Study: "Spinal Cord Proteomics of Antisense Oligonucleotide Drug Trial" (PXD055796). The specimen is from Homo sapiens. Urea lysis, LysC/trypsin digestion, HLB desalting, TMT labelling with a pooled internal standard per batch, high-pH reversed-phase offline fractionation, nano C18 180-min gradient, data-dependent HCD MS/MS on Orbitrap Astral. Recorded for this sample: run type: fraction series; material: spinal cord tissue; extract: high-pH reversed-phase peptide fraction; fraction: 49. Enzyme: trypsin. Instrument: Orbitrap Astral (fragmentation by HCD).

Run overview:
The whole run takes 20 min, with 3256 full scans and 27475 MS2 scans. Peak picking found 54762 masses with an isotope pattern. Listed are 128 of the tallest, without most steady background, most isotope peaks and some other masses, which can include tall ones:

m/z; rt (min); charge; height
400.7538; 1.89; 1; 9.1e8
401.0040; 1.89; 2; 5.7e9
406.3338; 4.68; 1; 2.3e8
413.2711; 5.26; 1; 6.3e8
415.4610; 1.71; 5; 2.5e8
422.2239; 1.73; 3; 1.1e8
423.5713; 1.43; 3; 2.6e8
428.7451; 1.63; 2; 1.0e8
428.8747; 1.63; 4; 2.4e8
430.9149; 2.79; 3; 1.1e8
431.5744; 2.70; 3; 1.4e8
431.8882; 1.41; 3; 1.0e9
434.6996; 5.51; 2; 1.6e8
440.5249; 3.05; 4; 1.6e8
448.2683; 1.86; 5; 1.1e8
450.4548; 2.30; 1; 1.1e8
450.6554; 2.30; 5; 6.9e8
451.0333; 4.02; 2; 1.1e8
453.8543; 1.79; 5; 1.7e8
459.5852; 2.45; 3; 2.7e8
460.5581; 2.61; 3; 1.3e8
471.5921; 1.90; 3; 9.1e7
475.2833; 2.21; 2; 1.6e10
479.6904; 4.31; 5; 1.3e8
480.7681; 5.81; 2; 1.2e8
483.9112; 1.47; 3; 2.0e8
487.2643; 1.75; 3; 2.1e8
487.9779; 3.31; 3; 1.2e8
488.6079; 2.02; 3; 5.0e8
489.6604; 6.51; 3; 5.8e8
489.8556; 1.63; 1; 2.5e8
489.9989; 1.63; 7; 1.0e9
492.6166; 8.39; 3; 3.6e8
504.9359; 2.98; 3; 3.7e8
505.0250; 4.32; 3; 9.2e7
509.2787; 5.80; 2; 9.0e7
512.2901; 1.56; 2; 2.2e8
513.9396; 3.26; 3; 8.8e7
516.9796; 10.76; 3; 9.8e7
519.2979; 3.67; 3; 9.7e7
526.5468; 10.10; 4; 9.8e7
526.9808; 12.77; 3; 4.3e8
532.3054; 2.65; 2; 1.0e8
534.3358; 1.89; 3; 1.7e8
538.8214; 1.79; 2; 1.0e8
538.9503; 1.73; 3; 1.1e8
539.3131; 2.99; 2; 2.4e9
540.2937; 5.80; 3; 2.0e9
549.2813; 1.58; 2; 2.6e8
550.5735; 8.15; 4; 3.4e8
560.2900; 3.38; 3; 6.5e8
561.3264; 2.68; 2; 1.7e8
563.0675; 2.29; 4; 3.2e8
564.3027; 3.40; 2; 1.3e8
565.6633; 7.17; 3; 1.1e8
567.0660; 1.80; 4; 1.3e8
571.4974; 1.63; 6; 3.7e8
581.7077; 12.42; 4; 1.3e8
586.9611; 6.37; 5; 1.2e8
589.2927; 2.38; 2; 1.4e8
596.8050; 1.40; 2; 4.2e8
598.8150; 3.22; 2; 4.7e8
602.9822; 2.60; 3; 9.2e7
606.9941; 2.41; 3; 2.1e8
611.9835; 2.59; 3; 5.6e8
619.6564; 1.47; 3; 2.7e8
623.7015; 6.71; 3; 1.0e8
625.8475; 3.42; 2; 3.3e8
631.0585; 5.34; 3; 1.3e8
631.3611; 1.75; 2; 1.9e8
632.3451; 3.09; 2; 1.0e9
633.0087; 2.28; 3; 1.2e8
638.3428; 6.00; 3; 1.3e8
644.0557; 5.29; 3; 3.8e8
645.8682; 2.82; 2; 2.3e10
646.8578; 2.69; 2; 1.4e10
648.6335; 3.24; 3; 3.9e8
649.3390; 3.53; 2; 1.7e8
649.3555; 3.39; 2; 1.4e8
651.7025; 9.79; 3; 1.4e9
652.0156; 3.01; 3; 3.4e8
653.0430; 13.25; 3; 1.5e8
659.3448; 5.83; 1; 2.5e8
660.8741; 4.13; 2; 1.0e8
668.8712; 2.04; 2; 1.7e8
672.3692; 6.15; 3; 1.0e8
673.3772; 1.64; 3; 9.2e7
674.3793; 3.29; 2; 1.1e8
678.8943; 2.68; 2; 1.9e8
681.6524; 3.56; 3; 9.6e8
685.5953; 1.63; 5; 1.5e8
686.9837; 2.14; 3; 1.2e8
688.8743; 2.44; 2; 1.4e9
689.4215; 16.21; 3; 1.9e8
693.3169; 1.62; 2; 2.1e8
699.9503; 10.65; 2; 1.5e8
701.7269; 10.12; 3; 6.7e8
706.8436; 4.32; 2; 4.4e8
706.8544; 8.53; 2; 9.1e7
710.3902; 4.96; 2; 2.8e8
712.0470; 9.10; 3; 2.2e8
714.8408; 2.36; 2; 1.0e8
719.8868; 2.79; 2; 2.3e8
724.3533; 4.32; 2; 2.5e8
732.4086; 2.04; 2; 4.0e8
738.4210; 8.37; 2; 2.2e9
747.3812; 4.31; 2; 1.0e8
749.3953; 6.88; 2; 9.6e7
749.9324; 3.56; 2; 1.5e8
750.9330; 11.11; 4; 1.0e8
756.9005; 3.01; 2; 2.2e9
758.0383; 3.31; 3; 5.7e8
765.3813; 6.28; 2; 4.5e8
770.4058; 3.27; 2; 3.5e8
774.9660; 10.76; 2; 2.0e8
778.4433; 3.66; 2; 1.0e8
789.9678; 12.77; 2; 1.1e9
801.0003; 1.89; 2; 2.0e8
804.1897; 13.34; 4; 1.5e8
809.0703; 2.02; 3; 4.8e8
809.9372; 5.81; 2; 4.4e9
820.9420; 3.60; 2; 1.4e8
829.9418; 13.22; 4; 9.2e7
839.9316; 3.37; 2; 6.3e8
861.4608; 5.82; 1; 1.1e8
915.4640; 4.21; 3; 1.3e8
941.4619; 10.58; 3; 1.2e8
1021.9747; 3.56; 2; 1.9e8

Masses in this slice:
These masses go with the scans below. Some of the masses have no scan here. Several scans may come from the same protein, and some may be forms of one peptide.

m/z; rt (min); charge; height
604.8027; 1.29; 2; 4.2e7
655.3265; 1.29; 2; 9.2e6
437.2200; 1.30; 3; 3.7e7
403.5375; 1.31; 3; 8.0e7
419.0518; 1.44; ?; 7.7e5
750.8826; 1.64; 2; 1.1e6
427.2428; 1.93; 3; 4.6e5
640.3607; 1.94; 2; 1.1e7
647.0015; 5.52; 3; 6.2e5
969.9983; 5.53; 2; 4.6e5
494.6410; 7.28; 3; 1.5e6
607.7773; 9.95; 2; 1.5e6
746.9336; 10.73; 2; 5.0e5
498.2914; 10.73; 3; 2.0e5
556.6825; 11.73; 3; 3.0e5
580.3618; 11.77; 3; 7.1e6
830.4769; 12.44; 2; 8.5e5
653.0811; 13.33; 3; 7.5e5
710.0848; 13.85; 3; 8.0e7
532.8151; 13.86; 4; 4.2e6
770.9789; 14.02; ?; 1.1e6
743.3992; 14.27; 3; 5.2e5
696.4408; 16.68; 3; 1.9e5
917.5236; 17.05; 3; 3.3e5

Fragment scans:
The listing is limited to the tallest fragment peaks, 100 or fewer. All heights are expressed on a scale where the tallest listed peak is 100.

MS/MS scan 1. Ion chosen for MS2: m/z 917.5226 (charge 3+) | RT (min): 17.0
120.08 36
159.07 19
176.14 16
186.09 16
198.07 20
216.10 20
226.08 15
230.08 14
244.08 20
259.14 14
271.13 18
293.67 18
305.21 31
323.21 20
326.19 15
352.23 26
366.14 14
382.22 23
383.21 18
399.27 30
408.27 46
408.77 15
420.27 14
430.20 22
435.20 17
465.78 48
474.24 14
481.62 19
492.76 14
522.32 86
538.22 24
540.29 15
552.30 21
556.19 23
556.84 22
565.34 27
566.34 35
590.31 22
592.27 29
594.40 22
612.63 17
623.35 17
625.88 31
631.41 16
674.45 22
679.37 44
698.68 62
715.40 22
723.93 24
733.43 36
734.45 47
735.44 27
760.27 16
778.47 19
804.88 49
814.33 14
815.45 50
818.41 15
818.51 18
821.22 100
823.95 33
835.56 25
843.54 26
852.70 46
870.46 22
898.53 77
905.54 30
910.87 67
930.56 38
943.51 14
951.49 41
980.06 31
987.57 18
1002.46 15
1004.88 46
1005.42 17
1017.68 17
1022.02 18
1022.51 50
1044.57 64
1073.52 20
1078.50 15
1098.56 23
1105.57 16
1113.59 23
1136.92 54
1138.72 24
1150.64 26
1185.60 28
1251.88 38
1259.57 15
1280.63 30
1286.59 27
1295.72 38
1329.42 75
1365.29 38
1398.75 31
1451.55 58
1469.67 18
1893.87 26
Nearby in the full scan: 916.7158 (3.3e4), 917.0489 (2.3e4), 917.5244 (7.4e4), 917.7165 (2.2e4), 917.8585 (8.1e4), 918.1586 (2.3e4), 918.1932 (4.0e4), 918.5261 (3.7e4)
Suggested sequence: [TMTpro]-IGNILDLC[Carbamidomethyl]TALSALSGIPADK[TMTpro], probability 60%
From: Ubiquitin carboxyl-terminal hydrolase 15 (USP15, Q9Y4E8), if the peptide is right
Assignments:
cleaved tag 305.21
y2 566.34
y10-NH3++ 623.35
y12-NH3++ 715.40
y12++ 723.93
y4 734.45
b6 930.56

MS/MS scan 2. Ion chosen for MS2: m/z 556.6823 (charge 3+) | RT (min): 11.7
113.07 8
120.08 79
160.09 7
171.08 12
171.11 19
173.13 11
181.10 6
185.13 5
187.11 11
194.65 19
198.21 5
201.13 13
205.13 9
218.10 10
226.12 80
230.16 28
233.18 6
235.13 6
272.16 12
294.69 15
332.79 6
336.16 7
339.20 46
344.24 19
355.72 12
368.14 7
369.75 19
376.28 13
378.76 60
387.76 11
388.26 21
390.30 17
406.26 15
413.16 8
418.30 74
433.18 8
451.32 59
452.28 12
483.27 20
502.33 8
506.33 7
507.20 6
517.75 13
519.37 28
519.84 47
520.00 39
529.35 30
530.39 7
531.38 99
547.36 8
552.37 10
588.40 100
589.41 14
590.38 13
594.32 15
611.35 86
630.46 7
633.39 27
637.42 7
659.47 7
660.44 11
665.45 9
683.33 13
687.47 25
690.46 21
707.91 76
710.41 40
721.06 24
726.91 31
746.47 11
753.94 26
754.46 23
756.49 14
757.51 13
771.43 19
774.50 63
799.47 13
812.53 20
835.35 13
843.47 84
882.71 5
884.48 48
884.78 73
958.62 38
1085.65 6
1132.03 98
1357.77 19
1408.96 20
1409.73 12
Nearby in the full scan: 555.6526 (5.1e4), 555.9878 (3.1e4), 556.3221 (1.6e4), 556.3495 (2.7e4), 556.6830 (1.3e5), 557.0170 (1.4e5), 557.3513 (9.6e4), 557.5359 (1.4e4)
Suggested sequence: [TMTpro]-ILGVSLAVC[Carbamidomethyl]K[TMTpro], probability 99%
From: Alpha-enolase (ENO1, P06733) (or a close relative)
Assignments:
SLA internal 272.16
y3++ 355.72
a1 390.30
b1 418.30
y1 451.32
b2 531.38
b3 588.40
y2-NH3 594.32
y2 611.35
a4 659.47
b4 687.47
y3 710.41
b5-H2O 756.49
b5 774.50
b7 958.62

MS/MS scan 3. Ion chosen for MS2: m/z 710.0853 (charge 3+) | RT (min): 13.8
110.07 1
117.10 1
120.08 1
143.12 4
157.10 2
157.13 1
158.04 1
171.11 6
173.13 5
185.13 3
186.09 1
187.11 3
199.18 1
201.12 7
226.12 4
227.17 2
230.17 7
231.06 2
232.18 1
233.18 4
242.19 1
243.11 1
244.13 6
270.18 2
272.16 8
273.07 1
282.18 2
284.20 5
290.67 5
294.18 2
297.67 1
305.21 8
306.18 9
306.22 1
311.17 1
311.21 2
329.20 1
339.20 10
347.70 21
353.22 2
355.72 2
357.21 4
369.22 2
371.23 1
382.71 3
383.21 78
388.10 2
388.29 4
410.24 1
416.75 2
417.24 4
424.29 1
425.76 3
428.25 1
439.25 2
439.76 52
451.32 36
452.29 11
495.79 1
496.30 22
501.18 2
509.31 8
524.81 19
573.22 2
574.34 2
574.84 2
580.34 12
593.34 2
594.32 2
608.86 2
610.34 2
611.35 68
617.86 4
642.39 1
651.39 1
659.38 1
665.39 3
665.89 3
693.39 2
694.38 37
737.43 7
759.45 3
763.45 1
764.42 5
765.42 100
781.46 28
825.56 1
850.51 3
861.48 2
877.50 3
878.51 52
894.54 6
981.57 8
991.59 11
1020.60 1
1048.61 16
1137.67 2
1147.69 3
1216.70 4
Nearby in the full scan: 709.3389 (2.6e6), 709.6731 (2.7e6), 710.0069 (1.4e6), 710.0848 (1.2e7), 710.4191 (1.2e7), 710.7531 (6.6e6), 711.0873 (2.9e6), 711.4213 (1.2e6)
Compared with scan 2, the neutral mass is about 460.21 Da heavier. The peaks in common include that scan's y1, y2 and y3++. Moved by the same mass: that scan's b1 to 878.51 (b6 here), b2 to 991.59 (b7 here), b3 to 1048.61 (b8 here), b4 to 1147.69 (b9 here).
Suggested sequence: [TMTpro]-FGANAILGVSLAVC[Carbamidomethyl]K[TMTpro], probability 99%
From: Alpha-enolase (ENO1, P06733) (or a close relative)
Assignments:
immonium F 120.08
LG-CO internal 143.12
GV internal 157.10
AI-CO internal 157.13
LG internal 171.11
SL-CO internal 173.13
AI internal 185.13
AN internal 186.09
VS internal 187.11
IL-CO internal 199.18
SL internal 201.12
GVS-H2O internal 226.12
IL internal 227.17
GAN internal 243.11
GVS internal 244.13
LGV internal 270.18
SLA internal 272.16
ILG internal 284.20
y2-NH3++ 297.67
cleaved tag 305.21
y2++ 306.18
y3++ 355.72
LGVS internal 357.21
VSLA internal 371.23
a1 424.29
y1 451.32
b2 509.31
b3 580.34
y2-H2O 593.34
y2-NH3 594.32
y2 611.35
y3-NH3 693.39
b4 694.38
a5 737.43
y4-H2O 763.45
b5 765.42
y4 781.46
a6 850.51
b6-NH3 861.48
b6 878.51
y5 894.54
y6 981.57
b7 991.59
b8 1048.61
y8 1137.67
b9 1147.69
b10-H2O 1216.70

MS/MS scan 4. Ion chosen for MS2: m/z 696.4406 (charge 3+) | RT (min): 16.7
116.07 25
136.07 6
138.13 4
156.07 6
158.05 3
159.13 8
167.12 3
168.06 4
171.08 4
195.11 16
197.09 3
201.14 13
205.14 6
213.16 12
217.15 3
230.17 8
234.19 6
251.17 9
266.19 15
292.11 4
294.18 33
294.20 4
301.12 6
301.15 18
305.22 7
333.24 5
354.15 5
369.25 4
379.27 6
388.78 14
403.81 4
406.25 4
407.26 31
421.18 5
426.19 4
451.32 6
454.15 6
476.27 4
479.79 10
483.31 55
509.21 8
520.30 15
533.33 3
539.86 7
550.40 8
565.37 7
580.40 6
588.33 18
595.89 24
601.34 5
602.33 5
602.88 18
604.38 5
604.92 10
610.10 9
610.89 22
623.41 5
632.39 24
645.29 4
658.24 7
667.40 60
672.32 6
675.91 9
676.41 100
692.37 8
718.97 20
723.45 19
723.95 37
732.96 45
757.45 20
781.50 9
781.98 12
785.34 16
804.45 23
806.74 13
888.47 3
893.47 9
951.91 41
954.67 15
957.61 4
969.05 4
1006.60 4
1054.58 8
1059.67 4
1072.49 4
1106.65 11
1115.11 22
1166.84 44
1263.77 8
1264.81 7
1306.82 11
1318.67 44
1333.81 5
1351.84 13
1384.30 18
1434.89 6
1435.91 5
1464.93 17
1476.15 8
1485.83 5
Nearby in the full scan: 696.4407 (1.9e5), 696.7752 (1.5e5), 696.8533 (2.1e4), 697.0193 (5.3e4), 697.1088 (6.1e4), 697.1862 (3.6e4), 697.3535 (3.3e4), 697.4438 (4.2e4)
Suggested sequence: [TMTpro]-K[TMTpro]LDLWSLPPVLVV, probability 95%
From: Ubiquitin carboxyl-terminal hydrolase 15 (USP15, Q9Y4E8)
Assignments:
y2 217.15
PPV internal 294.18
cleaved tag 305.22
b3++ 483.31
b4++ 539.86
y6 623.41
b6-H2O++ 667.40
b6++ 676.41
b7-H2O++ 723.95
b7++ 732.96
b8++ 781.50
b5 1264.81
b6-H2O 1333.81
b6 1351.84
b7 1464.93

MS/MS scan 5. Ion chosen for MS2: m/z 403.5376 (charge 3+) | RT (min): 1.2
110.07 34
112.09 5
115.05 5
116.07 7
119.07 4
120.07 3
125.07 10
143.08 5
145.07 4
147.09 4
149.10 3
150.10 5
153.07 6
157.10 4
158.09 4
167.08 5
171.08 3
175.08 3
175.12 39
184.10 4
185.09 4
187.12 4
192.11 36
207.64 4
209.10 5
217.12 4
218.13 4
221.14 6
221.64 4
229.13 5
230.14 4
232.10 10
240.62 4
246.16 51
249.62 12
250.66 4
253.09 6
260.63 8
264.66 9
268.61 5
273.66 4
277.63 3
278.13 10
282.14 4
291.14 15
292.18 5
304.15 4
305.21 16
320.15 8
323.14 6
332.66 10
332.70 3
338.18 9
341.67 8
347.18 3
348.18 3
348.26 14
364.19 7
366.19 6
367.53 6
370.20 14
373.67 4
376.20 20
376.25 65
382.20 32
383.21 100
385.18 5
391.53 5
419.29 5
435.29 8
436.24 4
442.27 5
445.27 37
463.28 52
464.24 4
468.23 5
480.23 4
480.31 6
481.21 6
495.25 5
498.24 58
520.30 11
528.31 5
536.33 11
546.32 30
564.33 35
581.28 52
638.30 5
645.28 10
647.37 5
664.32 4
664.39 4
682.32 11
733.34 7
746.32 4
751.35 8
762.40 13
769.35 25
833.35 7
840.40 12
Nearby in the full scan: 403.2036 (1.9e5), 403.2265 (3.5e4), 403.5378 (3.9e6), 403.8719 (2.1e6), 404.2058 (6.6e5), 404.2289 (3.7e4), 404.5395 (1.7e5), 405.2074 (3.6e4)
Suggested sequence: [TMTpro]-ASTM[Oxidation]DHAR, probability 99%
From: Myelin basic protein (MBP, P02686)
Assignments:
immonium H 110.07
immonium R-NH3 112.09
y1-NH3 158.09
y1 175.12
y3++ 192.11
HA internal 209.10
y2-NH3 229.13
y4-H2O++ 240.62
y2 246.16
y4++ 249.62
DH internal 253.09
y5-CH4SO++ 291.14
cleaved tag 305.21
y5++ 323.14
y6-CH4SO++ 341.67
a1 348.26
y3-NH3 366.19
y6++ 373.67
b1 376.25
parent-CH4SO+++ 382.20
y3 383.21
a2 435.29
b2-H2O 445.27
b2 463.28
y4-H2O 480.23
y4-NH3 481.21
y4 498.24
a3 536.33
b3-H2O 546.32
b3 564.33
y5-CH4SO 581.28
y5 645.28
b4-CH4SO 647.37
y6-CH4SO 682.32
y6 746.32
b5-CH4SO 762.40
y7-CH4SO 769.35
y7 833.35

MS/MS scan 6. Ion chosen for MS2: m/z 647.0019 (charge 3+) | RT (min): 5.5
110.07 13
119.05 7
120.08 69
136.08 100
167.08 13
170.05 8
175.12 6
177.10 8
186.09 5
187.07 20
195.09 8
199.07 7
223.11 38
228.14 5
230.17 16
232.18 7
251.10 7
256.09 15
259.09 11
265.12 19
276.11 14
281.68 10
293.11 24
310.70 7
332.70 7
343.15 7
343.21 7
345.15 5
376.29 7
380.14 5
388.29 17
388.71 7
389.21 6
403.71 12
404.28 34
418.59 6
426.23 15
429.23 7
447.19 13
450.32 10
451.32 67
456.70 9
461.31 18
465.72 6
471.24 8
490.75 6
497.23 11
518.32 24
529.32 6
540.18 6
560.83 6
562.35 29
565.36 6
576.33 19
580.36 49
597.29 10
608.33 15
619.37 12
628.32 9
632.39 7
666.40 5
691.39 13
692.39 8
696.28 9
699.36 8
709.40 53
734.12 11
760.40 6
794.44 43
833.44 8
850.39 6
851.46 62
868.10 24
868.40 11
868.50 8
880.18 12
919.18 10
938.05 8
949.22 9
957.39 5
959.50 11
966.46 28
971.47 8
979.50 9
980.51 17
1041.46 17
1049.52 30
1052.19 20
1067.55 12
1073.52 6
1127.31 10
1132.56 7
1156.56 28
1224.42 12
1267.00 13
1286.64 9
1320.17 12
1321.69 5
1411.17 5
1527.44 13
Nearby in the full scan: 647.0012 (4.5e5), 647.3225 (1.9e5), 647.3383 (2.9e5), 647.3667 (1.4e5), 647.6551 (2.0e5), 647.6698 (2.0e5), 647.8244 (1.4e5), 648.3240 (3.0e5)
Suggested sequence: [TMTpro]-VNEFGESYEEK[TMTpro], probability 99%
From: Lipid scramblase CLPTM1L (CLPTM1L, Q96KA5)
Assignments:
immonium F 120.08
immonium Y 136.08
GE internal 187.07
SY-CO internal 223.11
SY internal 251.10
EE internal 259.09
YE-CO internal 265.12
y2-H2O++ 281.68
YE internal 293.11
a1 376.29
ESY internal 380.14
b1 404.28
y1 451.32
y5-H2O++ 471.24
b2 518.32
y2-H2O 562.35
y2 580.36
a3 619.37
y3-H2O 691.39
y3 709.40
b4 794.44
b5-H2O 833.44
b5 851.46
y5 959.50
b6 980.51
b7-H2O 1049.52

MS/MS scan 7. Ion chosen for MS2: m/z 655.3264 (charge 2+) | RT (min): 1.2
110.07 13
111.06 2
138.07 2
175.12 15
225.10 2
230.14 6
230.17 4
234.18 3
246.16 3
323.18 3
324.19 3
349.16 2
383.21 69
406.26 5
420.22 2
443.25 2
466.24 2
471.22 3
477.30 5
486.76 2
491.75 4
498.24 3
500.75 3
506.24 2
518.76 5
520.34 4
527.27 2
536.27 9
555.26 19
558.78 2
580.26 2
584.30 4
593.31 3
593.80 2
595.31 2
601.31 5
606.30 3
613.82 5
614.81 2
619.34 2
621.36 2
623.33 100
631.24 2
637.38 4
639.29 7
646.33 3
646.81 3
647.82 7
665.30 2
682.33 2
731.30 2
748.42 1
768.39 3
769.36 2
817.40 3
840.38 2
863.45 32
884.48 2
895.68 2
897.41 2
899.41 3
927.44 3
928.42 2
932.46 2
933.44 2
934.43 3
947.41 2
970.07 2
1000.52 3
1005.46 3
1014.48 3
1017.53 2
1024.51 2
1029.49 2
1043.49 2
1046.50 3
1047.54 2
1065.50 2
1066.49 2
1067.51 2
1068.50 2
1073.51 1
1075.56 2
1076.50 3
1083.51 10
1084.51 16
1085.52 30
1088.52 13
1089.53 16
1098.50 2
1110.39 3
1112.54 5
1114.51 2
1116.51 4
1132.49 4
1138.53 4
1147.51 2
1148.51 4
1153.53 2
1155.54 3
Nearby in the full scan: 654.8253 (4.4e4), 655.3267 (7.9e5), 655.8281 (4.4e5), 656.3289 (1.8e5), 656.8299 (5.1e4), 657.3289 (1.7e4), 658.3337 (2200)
Relative to scan 5, the neutral mass is about 101.05 Da heavier. The two peak together, so the shorter may have broken off the longer in the ion source. Shared peaks include that scan's y1, y2, y3 and y4. Moved by the same mass: scan 5's b1 to 477.30 (b2 here).
Suggested sequence: [TMTpro]-TASTM[Oxidation]DHAR, probability 99%
From: Myelin basic protein (MBP, P02686)
Assignments:
immonium H 110.07
y1 175.12
y2 246.16
y3 383.21
b1 406.26
b2 477.30
y4 498.24
parent-CH4SO++ 623.33
parent-H2O++ 646.33
parent-NH3++ 646.81
y6-CH4SO 682.33
b5-CH4SO 748.42
y7-CH4SO 769.36
b6-CH4SO 863.45
b6 927.44
b7-H2O 1046.50

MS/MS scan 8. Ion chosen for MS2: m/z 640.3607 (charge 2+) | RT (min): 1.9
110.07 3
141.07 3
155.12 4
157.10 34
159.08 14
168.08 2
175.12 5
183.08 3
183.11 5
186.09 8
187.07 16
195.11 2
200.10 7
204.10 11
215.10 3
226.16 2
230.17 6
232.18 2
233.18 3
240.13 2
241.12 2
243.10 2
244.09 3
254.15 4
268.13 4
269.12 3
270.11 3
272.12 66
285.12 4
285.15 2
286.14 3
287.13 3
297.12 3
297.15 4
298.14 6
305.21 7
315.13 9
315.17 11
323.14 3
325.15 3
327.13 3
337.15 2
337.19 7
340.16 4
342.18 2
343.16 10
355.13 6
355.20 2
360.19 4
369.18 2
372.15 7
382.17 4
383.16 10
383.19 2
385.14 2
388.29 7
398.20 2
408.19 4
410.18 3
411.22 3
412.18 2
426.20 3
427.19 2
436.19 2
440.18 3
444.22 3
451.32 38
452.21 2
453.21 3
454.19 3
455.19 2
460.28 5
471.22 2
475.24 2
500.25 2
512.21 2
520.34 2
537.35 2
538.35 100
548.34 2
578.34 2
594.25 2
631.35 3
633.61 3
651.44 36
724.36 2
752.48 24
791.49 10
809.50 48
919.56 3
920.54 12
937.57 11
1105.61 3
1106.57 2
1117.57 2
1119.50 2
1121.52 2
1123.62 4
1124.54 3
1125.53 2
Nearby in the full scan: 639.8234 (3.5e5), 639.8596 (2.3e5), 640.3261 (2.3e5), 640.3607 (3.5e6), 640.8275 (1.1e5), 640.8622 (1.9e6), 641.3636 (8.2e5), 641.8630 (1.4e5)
Suggested sequence: GVDAQGTLSK[TMTpro], probability 99%
From: Myelin basic protein (MBP, P02686)
Assignments:
GT-H2O internal 141.07
b2 157.10
GT internal 159.08
QG internal 186.09
DA internal 187.07
AQ internal 200.10
VD internal 215.10
QGT-H2O internal 269.12
b3 272.12
VDA internal 286.14
QGT internal 287.13
cleaved tag 305.21
DAQ internal 315.13
a4 315.17
b4-H2O 325.15
b4 343.16
DAQG internal 372.15
y1 451.32
b5-H2O 453.21
b5-NH3 454.19
y6-H2O++ 460.28
b5 471.22
y2-H2O 520.34
y2 538.35
parent-H2O++ 631.35
y3 651.44
b8-H2O 724.36
y4 752.48
y5-H2O 791.49
y5 809.50
y6-H2O 919.56
y6-NH3 920.54
y6 937.57
y8-H2O 1105.61
y8 1123.62

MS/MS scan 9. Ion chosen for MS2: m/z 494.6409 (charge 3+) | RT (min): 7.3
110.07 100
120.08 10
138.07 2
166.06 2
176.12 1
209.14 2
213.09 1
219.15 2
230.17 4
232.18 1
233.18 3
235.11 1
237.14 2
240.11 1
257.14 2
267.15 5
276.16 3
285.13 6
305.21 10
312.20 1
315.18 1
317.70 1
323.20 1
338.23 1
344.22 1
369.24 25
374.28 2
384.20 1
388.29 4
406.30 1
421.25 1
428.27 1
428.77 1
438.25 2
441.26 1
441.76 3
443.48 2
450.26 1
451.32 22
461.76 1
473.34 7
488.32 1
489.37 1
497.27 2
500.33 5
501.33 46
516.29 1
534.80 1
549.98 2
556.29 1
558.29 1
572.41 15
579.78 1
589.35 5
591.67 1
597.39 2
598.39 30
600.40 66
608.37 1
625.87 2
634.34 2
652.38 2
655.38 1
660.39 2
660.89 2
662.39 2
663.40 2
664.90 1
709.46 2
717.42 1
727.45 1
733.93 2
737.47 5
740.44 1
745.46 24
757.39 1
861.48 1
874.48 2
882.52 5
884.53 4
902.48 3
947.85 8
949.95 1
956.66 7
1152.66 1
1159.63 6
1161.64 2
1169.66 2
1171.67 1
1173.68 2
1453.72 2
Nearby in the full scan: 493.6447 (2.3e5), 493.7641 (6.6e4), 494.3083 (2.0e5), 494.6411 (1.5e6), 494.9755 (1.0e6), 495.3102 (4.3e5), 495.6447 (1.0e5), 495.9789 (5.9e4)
Suggested sequence: [TMTpro]-PVVHFFK[TMTpro], probability 95%
From: Myelin basic protein (MBP, P02686)
Assignments:
immonium H 110.07
immonium F 120.08
HF-CO internal 257.14
HF internal 285.13
cleaved tag 305.21
b4++ 369.24
a1 374.28
VHF internal 384.20
y4++ 441.76
y1 451.32
a2 473.34
b2 501.33
a3 572.41
y2 598.39
b3 600.40
a4 709.46
b4 737.47
y3 745.46
y4 882.52
b5 884.53

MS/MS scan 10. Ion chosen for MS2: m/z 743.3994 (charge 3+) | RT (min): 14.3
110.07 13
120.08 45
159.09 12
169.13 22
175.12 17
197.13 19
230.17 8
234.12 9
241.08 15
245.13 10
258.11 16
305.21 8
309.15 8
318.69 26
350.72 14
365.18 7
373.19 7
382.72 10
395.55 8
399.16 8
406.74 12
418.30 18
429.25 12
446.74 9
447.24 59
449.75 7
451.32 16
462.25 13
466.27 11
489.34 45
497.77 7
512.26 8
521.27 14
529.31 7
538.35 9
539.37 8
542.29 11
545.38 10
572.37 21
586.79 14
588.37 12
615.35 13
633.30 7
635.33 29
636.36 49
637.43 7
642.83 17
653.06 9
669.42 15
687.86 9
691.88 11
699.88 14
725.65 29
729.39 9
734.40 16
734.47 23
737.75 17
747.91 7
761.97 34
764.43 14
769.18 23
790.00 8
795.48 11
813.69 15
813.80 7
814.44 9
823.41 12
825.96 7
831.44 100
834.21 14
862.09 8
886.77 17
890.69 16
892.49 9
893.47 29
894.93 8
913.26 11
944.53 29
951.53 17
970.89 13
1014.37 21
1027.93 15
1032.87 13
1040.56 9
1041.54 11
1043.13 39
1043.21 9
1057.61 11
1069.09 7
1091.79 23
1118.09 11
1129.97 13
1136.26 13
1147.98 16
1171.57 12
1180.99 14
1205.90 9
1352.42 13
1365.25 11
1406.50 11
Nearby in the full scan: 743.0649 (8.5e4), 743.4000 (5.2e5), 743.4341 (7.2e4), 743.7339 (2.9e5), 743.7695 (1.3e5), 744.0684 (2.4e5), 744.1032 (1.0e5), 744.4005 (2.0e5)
Suggested sequence: [TMTpro]-LAM[Oxidation]QEFMILPVGAANFR, probability 99%
From: Alpha-enolase (ENO1, P06733)
Assignments:
immonium F 120.08
y1 175.12
b1 418.30
b2 489.34
y10++ 529.31
b3-CH4SO 572.37
y6 635.33
b3 636.36
y7 734.40
b4 764.43
y8 831.44
b5 893.47
y9 944.53
b6 1040.56
y10 1057.61
b7 1171.57

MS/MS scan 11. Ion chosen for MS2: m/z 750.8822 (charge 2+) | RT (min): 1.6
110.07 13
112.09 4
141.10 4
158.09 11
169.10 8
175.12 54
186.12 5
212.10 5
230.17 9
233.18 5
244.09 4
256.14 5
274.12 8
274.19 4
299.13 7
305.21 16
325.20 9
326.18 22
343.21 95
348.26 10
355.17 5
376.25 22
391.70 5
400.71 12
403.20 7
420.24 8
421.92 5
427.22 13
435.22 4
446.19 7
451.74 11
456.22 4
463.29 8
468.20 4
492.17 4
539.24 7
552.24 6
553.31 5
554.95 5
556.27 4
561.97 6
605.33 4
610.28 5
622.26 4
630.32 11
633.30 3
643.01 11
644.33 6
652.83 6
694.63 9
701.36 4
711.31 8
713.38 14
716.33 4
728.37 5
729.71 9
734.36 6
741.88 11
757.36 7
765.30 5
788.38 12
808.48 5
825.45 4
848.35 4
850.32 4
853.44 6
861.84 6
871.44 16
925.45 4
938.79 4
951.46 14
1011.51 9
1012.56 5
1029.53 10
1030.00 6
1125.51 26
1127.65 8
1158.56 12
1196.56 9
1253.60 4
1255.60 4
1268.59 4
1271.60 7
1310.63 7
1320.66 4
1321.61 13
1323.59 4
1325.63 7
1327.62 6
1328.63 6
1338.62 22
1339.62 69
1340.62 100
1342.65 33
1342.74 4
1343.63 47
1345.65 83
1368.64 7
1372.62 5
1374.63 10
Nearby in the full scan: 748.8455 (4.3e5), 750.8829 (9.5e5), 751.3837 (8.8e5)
Suggested sequence: [TMTpro]-ASSYSASAEPAR, probability 99%
From: Enoyl-[acyl-carrier-protein] reductase, mitochondrial (MECR, Q9BV79)
Assignments:
immonium R-NH3 112.09
y1-NH3 158.09
y1 175.12
cleaved tag 305.21
y3-H2O 325.20
y3-NH3 326.18
y3 343.21
a1 348.26
b1 376.25
b2 463.29
y6 630.32
y7 701.36
b4 713.38
parent-H2O++ 741.88
y8 788.38
b6-H2O 853.44
b6 871.44
y9 951.46
b8-H2O 1011.51
b8 1029.53
y11 1125.51
b9 1158.56
b10 1255.60

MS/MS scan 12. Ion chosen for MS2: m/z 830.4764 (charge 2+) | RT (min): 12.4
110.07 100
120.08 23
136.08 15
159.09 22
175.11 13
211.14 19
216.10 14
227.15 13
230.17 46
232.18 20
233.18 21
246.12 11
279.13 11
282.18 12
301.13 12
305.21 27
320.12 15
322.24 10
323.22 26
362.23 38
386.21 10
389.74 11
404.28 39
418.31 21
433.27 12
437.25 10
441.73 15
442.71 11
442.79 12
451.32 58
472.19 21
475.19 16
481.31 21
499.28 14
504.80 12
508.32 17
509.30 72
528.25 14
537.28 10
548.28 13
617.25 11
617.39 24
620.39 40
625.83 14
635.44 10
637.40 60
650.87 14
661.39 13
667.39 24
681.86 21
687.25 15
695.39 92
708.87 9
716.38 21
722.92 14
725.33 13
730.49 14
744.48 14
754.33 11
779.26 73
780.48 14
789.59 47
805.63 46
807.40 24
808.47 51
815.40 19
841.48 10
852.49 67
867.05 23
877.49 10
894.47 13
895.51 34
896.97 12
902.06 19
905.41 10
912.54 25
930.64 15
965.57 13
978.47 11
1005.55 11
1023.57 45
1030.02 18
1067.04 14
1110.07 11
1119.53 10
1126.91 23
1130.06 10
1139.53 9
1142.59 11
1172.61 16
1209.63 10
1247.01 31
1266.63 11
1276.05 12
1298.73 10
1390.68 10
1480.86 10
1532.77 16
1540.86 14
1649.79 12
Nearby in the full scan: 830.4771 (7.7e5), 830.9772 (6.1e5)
Suggested sequence: [TMTpro]-GFWLSQWK[TMTpro], probability 99%
From: Enoyl-[acyl-carrier-protein] reductase, mitochondrial (MECR, Q9BV79)
Assignments:
immonium F 120.08
immonium W 159.09
cleaved tag 305.21
b1 362.23
y1 451.32
a2 481.31
b2 509.30
y2 637.40
a3 667.39
b3 695.39
a4 780.48
b4 808.47
y4 852.49
b5-H2O 877.49
b5 895.51
y5 965.57
b6-H2O 1005.55
b6 1023.57
b7 1209.63
y7 1298.73

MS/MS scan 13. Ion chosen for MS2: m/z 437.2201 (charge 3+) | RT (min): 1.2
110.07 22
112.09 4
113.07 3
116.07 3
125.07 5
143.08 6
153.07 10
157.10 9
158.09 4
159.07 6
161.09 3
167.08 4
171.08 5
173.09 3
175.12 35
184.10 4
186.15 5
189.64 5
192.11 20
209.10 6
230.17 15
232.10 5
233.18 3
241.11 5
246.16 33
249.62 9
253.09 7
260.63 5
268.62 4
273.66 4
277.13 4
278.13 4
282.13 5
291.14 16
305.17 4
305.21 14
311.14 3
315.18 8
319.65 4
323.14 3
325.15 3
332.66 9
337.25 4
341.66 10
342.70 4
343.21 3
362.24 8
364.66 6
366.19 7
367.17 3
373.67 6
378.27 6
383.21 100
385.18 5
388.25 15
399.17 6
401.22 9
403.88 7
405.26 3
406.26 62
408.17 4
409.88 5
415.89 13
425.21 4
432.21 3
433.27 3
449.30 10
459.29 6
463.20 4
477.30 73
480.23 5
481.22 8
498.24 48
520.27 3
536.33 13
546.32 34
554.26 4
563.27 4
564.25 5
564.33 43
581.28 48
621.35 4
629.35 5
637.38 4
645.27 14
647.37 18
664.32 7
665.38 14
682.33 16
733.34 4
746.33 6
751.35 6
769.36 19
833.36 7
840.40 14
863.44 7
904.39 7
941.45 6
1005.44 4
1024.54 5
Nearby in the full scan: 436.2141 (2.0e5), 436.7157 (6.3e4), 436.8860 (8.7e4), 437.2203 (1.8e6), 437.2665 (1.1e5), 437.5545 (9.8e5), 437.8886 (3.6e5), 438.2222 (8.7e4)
The same neutral mass as scan 7, at another charge and at about the same time. Recurring here: that scan's b1, b2, y1, y2, y3 and y4.
Suggested sequence: [TMTpro]-TASTM[Oxidation]DHAR, probability 99%
From: Myelin basic protein (MBP, P02686)
Assignments:
immonium H 110.07
immonium R-NH3 112.09
y1-NH3 158.09
AS internal 159.07
y1 175.12
y3++ 192.11
HA internal 209.10
y4-NH3++ 241.11
y2 246.16
y4++ 249.62
DH internal 253.09
y5-CH4SO++ 291.14
cleaved tag 305.21
y5++ 323.14
y6-CH4SO++ 341.66
y6-H2O++ 364.66
y3-NH3 366.19
y6++ 373.67
a1 378.27
y3 383.21
b1 406.26
y7-H2O++ 408.17
parent-CH4SO+++ 415.89
a2 449.30
b2-H2O 459.29
b2 477.30
y4-H2O 480.23
y4-NH3 481.22
y4 498.24
a3 536.33
b3-H2O 546.32
b3 564.33
y5-CH4SO 581.28
a4 637.38
y5 645.27
b4-H2O 647.37
b4 665.38
y6-CH4SO 682.33
y6 746.33
y7-CH4SO 769.36
y7 833.36
y8-CH4SO 840.40
b6-CH4SO 863.44
y8 904.39

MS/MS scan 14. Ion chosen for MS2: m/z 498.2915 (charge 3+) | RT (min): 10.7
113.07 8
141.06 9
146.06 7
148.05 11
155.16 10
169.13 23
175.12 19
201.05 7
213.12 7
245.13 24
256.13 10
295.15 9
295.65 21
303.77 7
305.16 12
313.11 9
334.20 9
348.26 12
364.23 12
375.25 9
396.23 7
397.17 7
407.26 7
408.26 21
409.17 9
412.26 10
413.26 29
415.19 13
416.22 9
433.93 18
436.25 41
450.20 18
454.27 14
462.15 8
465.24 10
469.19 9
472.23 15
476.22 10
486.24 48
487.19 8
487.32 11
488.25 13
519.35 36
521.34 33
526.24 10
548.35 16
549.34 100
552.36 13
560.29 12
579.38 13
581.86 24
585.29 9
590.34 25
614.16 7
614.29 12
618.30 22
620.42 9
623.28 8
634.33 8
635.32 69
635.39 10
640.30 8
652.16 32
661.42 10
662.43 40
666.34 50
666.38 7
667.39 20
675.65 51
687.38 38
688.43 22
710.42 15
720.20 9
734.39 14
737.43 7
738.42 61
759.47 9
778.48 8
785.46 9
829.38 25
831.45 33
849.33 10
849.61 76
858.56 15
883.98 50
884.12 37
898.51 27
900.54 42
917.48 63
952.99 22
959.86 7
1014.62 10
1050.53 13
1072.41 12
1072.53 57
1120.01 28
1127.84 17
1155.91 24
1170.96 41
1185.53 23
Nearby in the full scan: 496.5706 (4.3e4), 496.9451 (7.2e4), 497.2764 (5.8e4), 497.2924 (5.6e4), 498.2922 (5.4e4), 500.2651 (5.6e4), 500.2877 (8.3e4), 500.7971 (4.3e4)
Relative to scan 10, the neutral mass is about 735.32 Da lighter. Recurring here: scan 10's y1, y6, y7 and y8. Shifted by that mass: scan 10's b7 to 436.25 (b1 here).
Suggested sequence: [TMTpro]-MILPVGAANFR, probability 99%
From: Alpha-enolase (ENO1, P06733)
Assignments:
y1 175.12
y2-NH3 305.16
a1 408.26
y8++ 416.22
b1 436.25
a2 521.34
b2 549.34
y6-NH3 618.30
y6 635.32
b3 662.43
y7 734.39
b4 759.47
y8 831.45
b5 858.56

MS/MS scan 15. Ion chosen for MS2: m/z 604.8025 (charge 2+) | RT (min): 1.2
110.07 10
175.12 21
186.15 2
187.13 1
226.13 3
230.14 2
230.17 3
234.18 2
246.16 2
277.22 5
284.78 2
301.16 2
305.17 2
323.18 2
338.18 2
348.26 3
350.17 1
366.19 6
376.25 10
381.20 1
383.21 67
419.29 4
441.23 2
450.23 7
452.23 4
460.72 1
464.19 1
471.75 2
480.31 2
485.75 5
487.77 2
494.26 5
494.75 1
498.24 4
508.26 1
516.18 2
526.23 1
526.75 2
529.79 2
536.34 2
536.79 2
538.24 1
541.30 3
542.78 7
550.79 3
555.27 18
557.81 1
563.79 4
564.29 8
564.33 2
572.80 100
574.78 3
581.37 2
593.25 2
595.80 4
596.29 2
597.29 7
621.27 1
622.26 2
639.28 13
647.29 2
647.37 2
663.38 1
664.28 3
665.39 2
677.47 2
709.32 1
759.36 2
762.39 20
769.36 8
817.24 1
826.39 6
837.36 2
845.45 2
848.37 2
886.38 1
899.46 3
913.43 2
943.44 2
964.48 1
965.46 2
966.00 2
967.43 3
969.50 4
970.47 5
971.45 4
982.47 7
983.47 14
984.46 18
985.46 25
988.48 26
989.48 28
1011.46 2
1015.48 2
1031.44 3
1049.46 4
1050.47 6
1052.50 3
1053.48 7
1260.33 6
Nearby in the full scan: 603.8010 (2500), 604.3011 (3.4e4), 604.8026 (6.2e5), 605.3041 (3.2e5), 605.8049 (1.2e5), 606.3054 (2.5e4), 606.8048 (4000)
Same neutral mass as scan 5, at another charge and at about the same time. Shared peaks include that scan's b1, b3, y1, y2, y3 and y4.
Suggested sequence: [TMTpro]-ASTM[Oxidation]DHAR, probability 99%
From: Myelin basic protein (MBP, P02686)
Assignments:
immonium H 110.07
y1 175.12
y2 246.16
a1 348.26
y3-NH3 366.19
b1 376.25
y3 383.21
y4 498.24
a3 536.34
b3 564.33
parent-CH4SO++ 572.80
parent-H2O++ 595.80
parent-NH3++ 596.29
b4-CH4SO 647.37
b5-CH4SO 762.39
y7-CH4SO 769.36
b5 826.39
b6-CH4SO 899.46

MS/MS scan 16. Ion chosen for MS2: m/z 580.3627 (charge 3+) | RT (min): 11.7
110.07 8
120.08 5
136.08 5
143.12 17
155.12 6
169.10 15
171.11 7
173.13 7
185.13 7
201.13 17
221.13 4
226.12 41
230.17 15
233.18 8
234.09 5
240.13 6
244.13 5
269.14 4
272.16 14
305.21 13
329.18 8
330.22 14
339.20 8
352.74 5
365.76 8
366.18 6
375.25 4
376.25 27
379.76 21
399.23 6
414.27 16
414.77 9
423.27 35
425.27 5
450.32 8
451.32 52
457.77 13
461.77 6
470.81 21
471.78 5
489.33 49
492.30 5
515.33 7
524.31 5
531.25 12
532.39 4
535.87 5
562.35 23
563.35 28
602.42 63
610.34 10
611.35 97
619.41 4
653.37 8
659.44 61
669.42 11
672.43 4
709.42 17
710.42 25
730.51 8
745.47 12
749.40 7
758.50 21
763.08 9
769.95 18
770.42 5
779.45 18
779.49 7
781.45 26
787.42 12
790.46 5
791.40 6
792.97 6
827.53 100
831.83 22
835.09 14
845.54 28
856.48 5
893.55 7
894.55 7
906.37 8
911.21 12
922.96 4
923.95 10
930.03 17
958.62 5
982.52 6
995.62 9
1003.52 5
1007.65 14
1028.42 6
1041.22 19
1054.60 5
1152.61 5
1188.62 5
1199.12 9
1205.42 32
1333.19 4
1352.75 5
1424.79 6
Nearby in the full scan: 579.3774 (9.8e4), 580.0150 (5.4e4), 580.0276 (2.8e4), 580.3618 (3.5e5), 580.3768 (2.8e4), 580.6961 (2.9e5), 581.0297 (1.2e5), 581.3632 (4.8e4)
Compared with scan 2, this peptide measures about 71.04 Da heavier. Recurring here: that scan's y1, y2 and y3. Shifted by that mass: scan 2's b1 to 489.33 (b2 here), b2 to 602.42 (b3 here), b3 to 659.44 (b4 here), b4 to 758.50 (b5 here), b5 to 845.54 (b6 here).
Suggested sequence: [TMTpro]-AILGVSLAVC[Carbamidomethyl]K[TMTpro], probability 99%
From: Alpha-enolase (ENO1, P06733) (or a close relative)
Assignments:
GVS-H2O internal 226.12
GVS internal 244.13
SLA internal 272.16
cleaved tag 305.21
b1 376.25
y1 451.32
b2 489.33
b3 602.42
y2 611.35
b4 659.44
y3 710.42
a5 730.51
b5 758.50
y4 781.45
b6-H2O 827.53
b6 845.54
y5 894.55
b7 958.62

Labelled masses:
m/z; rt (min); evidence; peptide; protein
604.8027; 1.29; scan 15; [TMTpro]-ASTM[Oxidation]DHAR; MBP
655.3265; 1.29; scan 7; [TMTpro]-TASTM[Oxidation]DHAR; MBP
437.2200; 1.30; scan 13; [TMTpro]-TASTM[Oxidation]DHAR; MBP
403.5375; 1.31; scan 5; [TMTpro]-ASTM[Oxidation]DHAR; MBP
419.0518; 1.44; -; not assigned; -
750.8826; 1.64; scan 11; [TMTpro]-ASSYSASAEPAR; MECR
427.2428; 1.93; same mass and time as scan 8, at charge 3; GVDAQGTLSK[TMTpro]; MBP
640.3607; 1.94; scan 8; GVDAQGTLSK[TMTpro]; MBP
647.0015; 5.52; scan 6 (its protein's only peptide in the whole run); [TMTpro]-VNEFGESYEEK[TMTpro]; CLPTM1L (rests on one peptide)
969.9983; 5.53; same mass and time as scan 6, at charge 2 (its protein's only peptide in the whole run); [TMTpro]-VNEFGESYEEK[TMTpro]; CLPTM1L (rests on one peptide)
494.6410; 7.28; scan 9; [TMTpro]-PVVHFFK[TMTpro]; MBP
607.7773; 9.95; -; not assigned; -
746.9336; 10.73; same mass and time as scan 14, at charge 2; [TMTpro]-MILPVGAANFR; ENO1
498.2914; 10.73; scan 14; [TMTpro]-MILPVGAANFR; ENO1
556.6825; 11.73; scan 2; [TMTpro]-ILGVSLAVC[Carbamidomethyl]K[TMTpro]; ENO1 (or a close relative)
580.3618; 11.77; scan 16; [TMTpro]-AILGVSLAVC[Carbamidomethyl]K[TMTpro]; ENO1 (or a close relative)
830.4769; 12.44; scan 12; [TMTpro]-GFWLSQWK[TMTpro]; MECR
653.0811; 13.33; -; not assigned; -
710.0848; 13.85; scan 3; [TMTpro]-FGANAILGVSLAVC[Carbamidomethyl]K[TMTpro]; ENO1 (or a close relative)
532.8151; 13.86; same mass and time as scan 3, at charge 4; [TMTpro]-FGANAILGVSLAVC[Carbamidomethyl]K[TMTpro]; ENO1 (or a close relative)
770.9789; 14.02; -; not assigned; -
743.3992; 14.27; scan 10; [TMTpro]-LAM[Oxidation]QEFMILPVGAANFR; ENO1
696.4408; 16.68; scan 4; [TMTpro]-K[TMTpro]LDLWSLPPVLVV; USP15
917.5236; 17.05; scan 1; [TMTpro]-IGNILDLC[Carbamidomethyl]TALSALSGIPADK[TMTpro] (uncertain); USP15, if the peptide is right

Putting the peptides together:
- Scans 2, 3, 10, 14 and 16: 5 peptides of Alpha-enolase (ENO1, P06733). These scans cover residues 106-120 and 163-179 of its 434 residues. 3 of the peptides could also come from a close relative.
- Scans 5, 7, 8, 9, 13 and 15: 4 peptides of Myelin basic protein (MBP, P02686). These scans cover residues 151-159, 219-225 and 277-286 of its 304 residues.
- Scans 11 and 12: 2 peptides of Enoyl-[acyl-carrier-protein] reductase, mitochondrial (MECR, Q9BV79). These scans cover residues 31-42 and 309-316 of its 373 residues.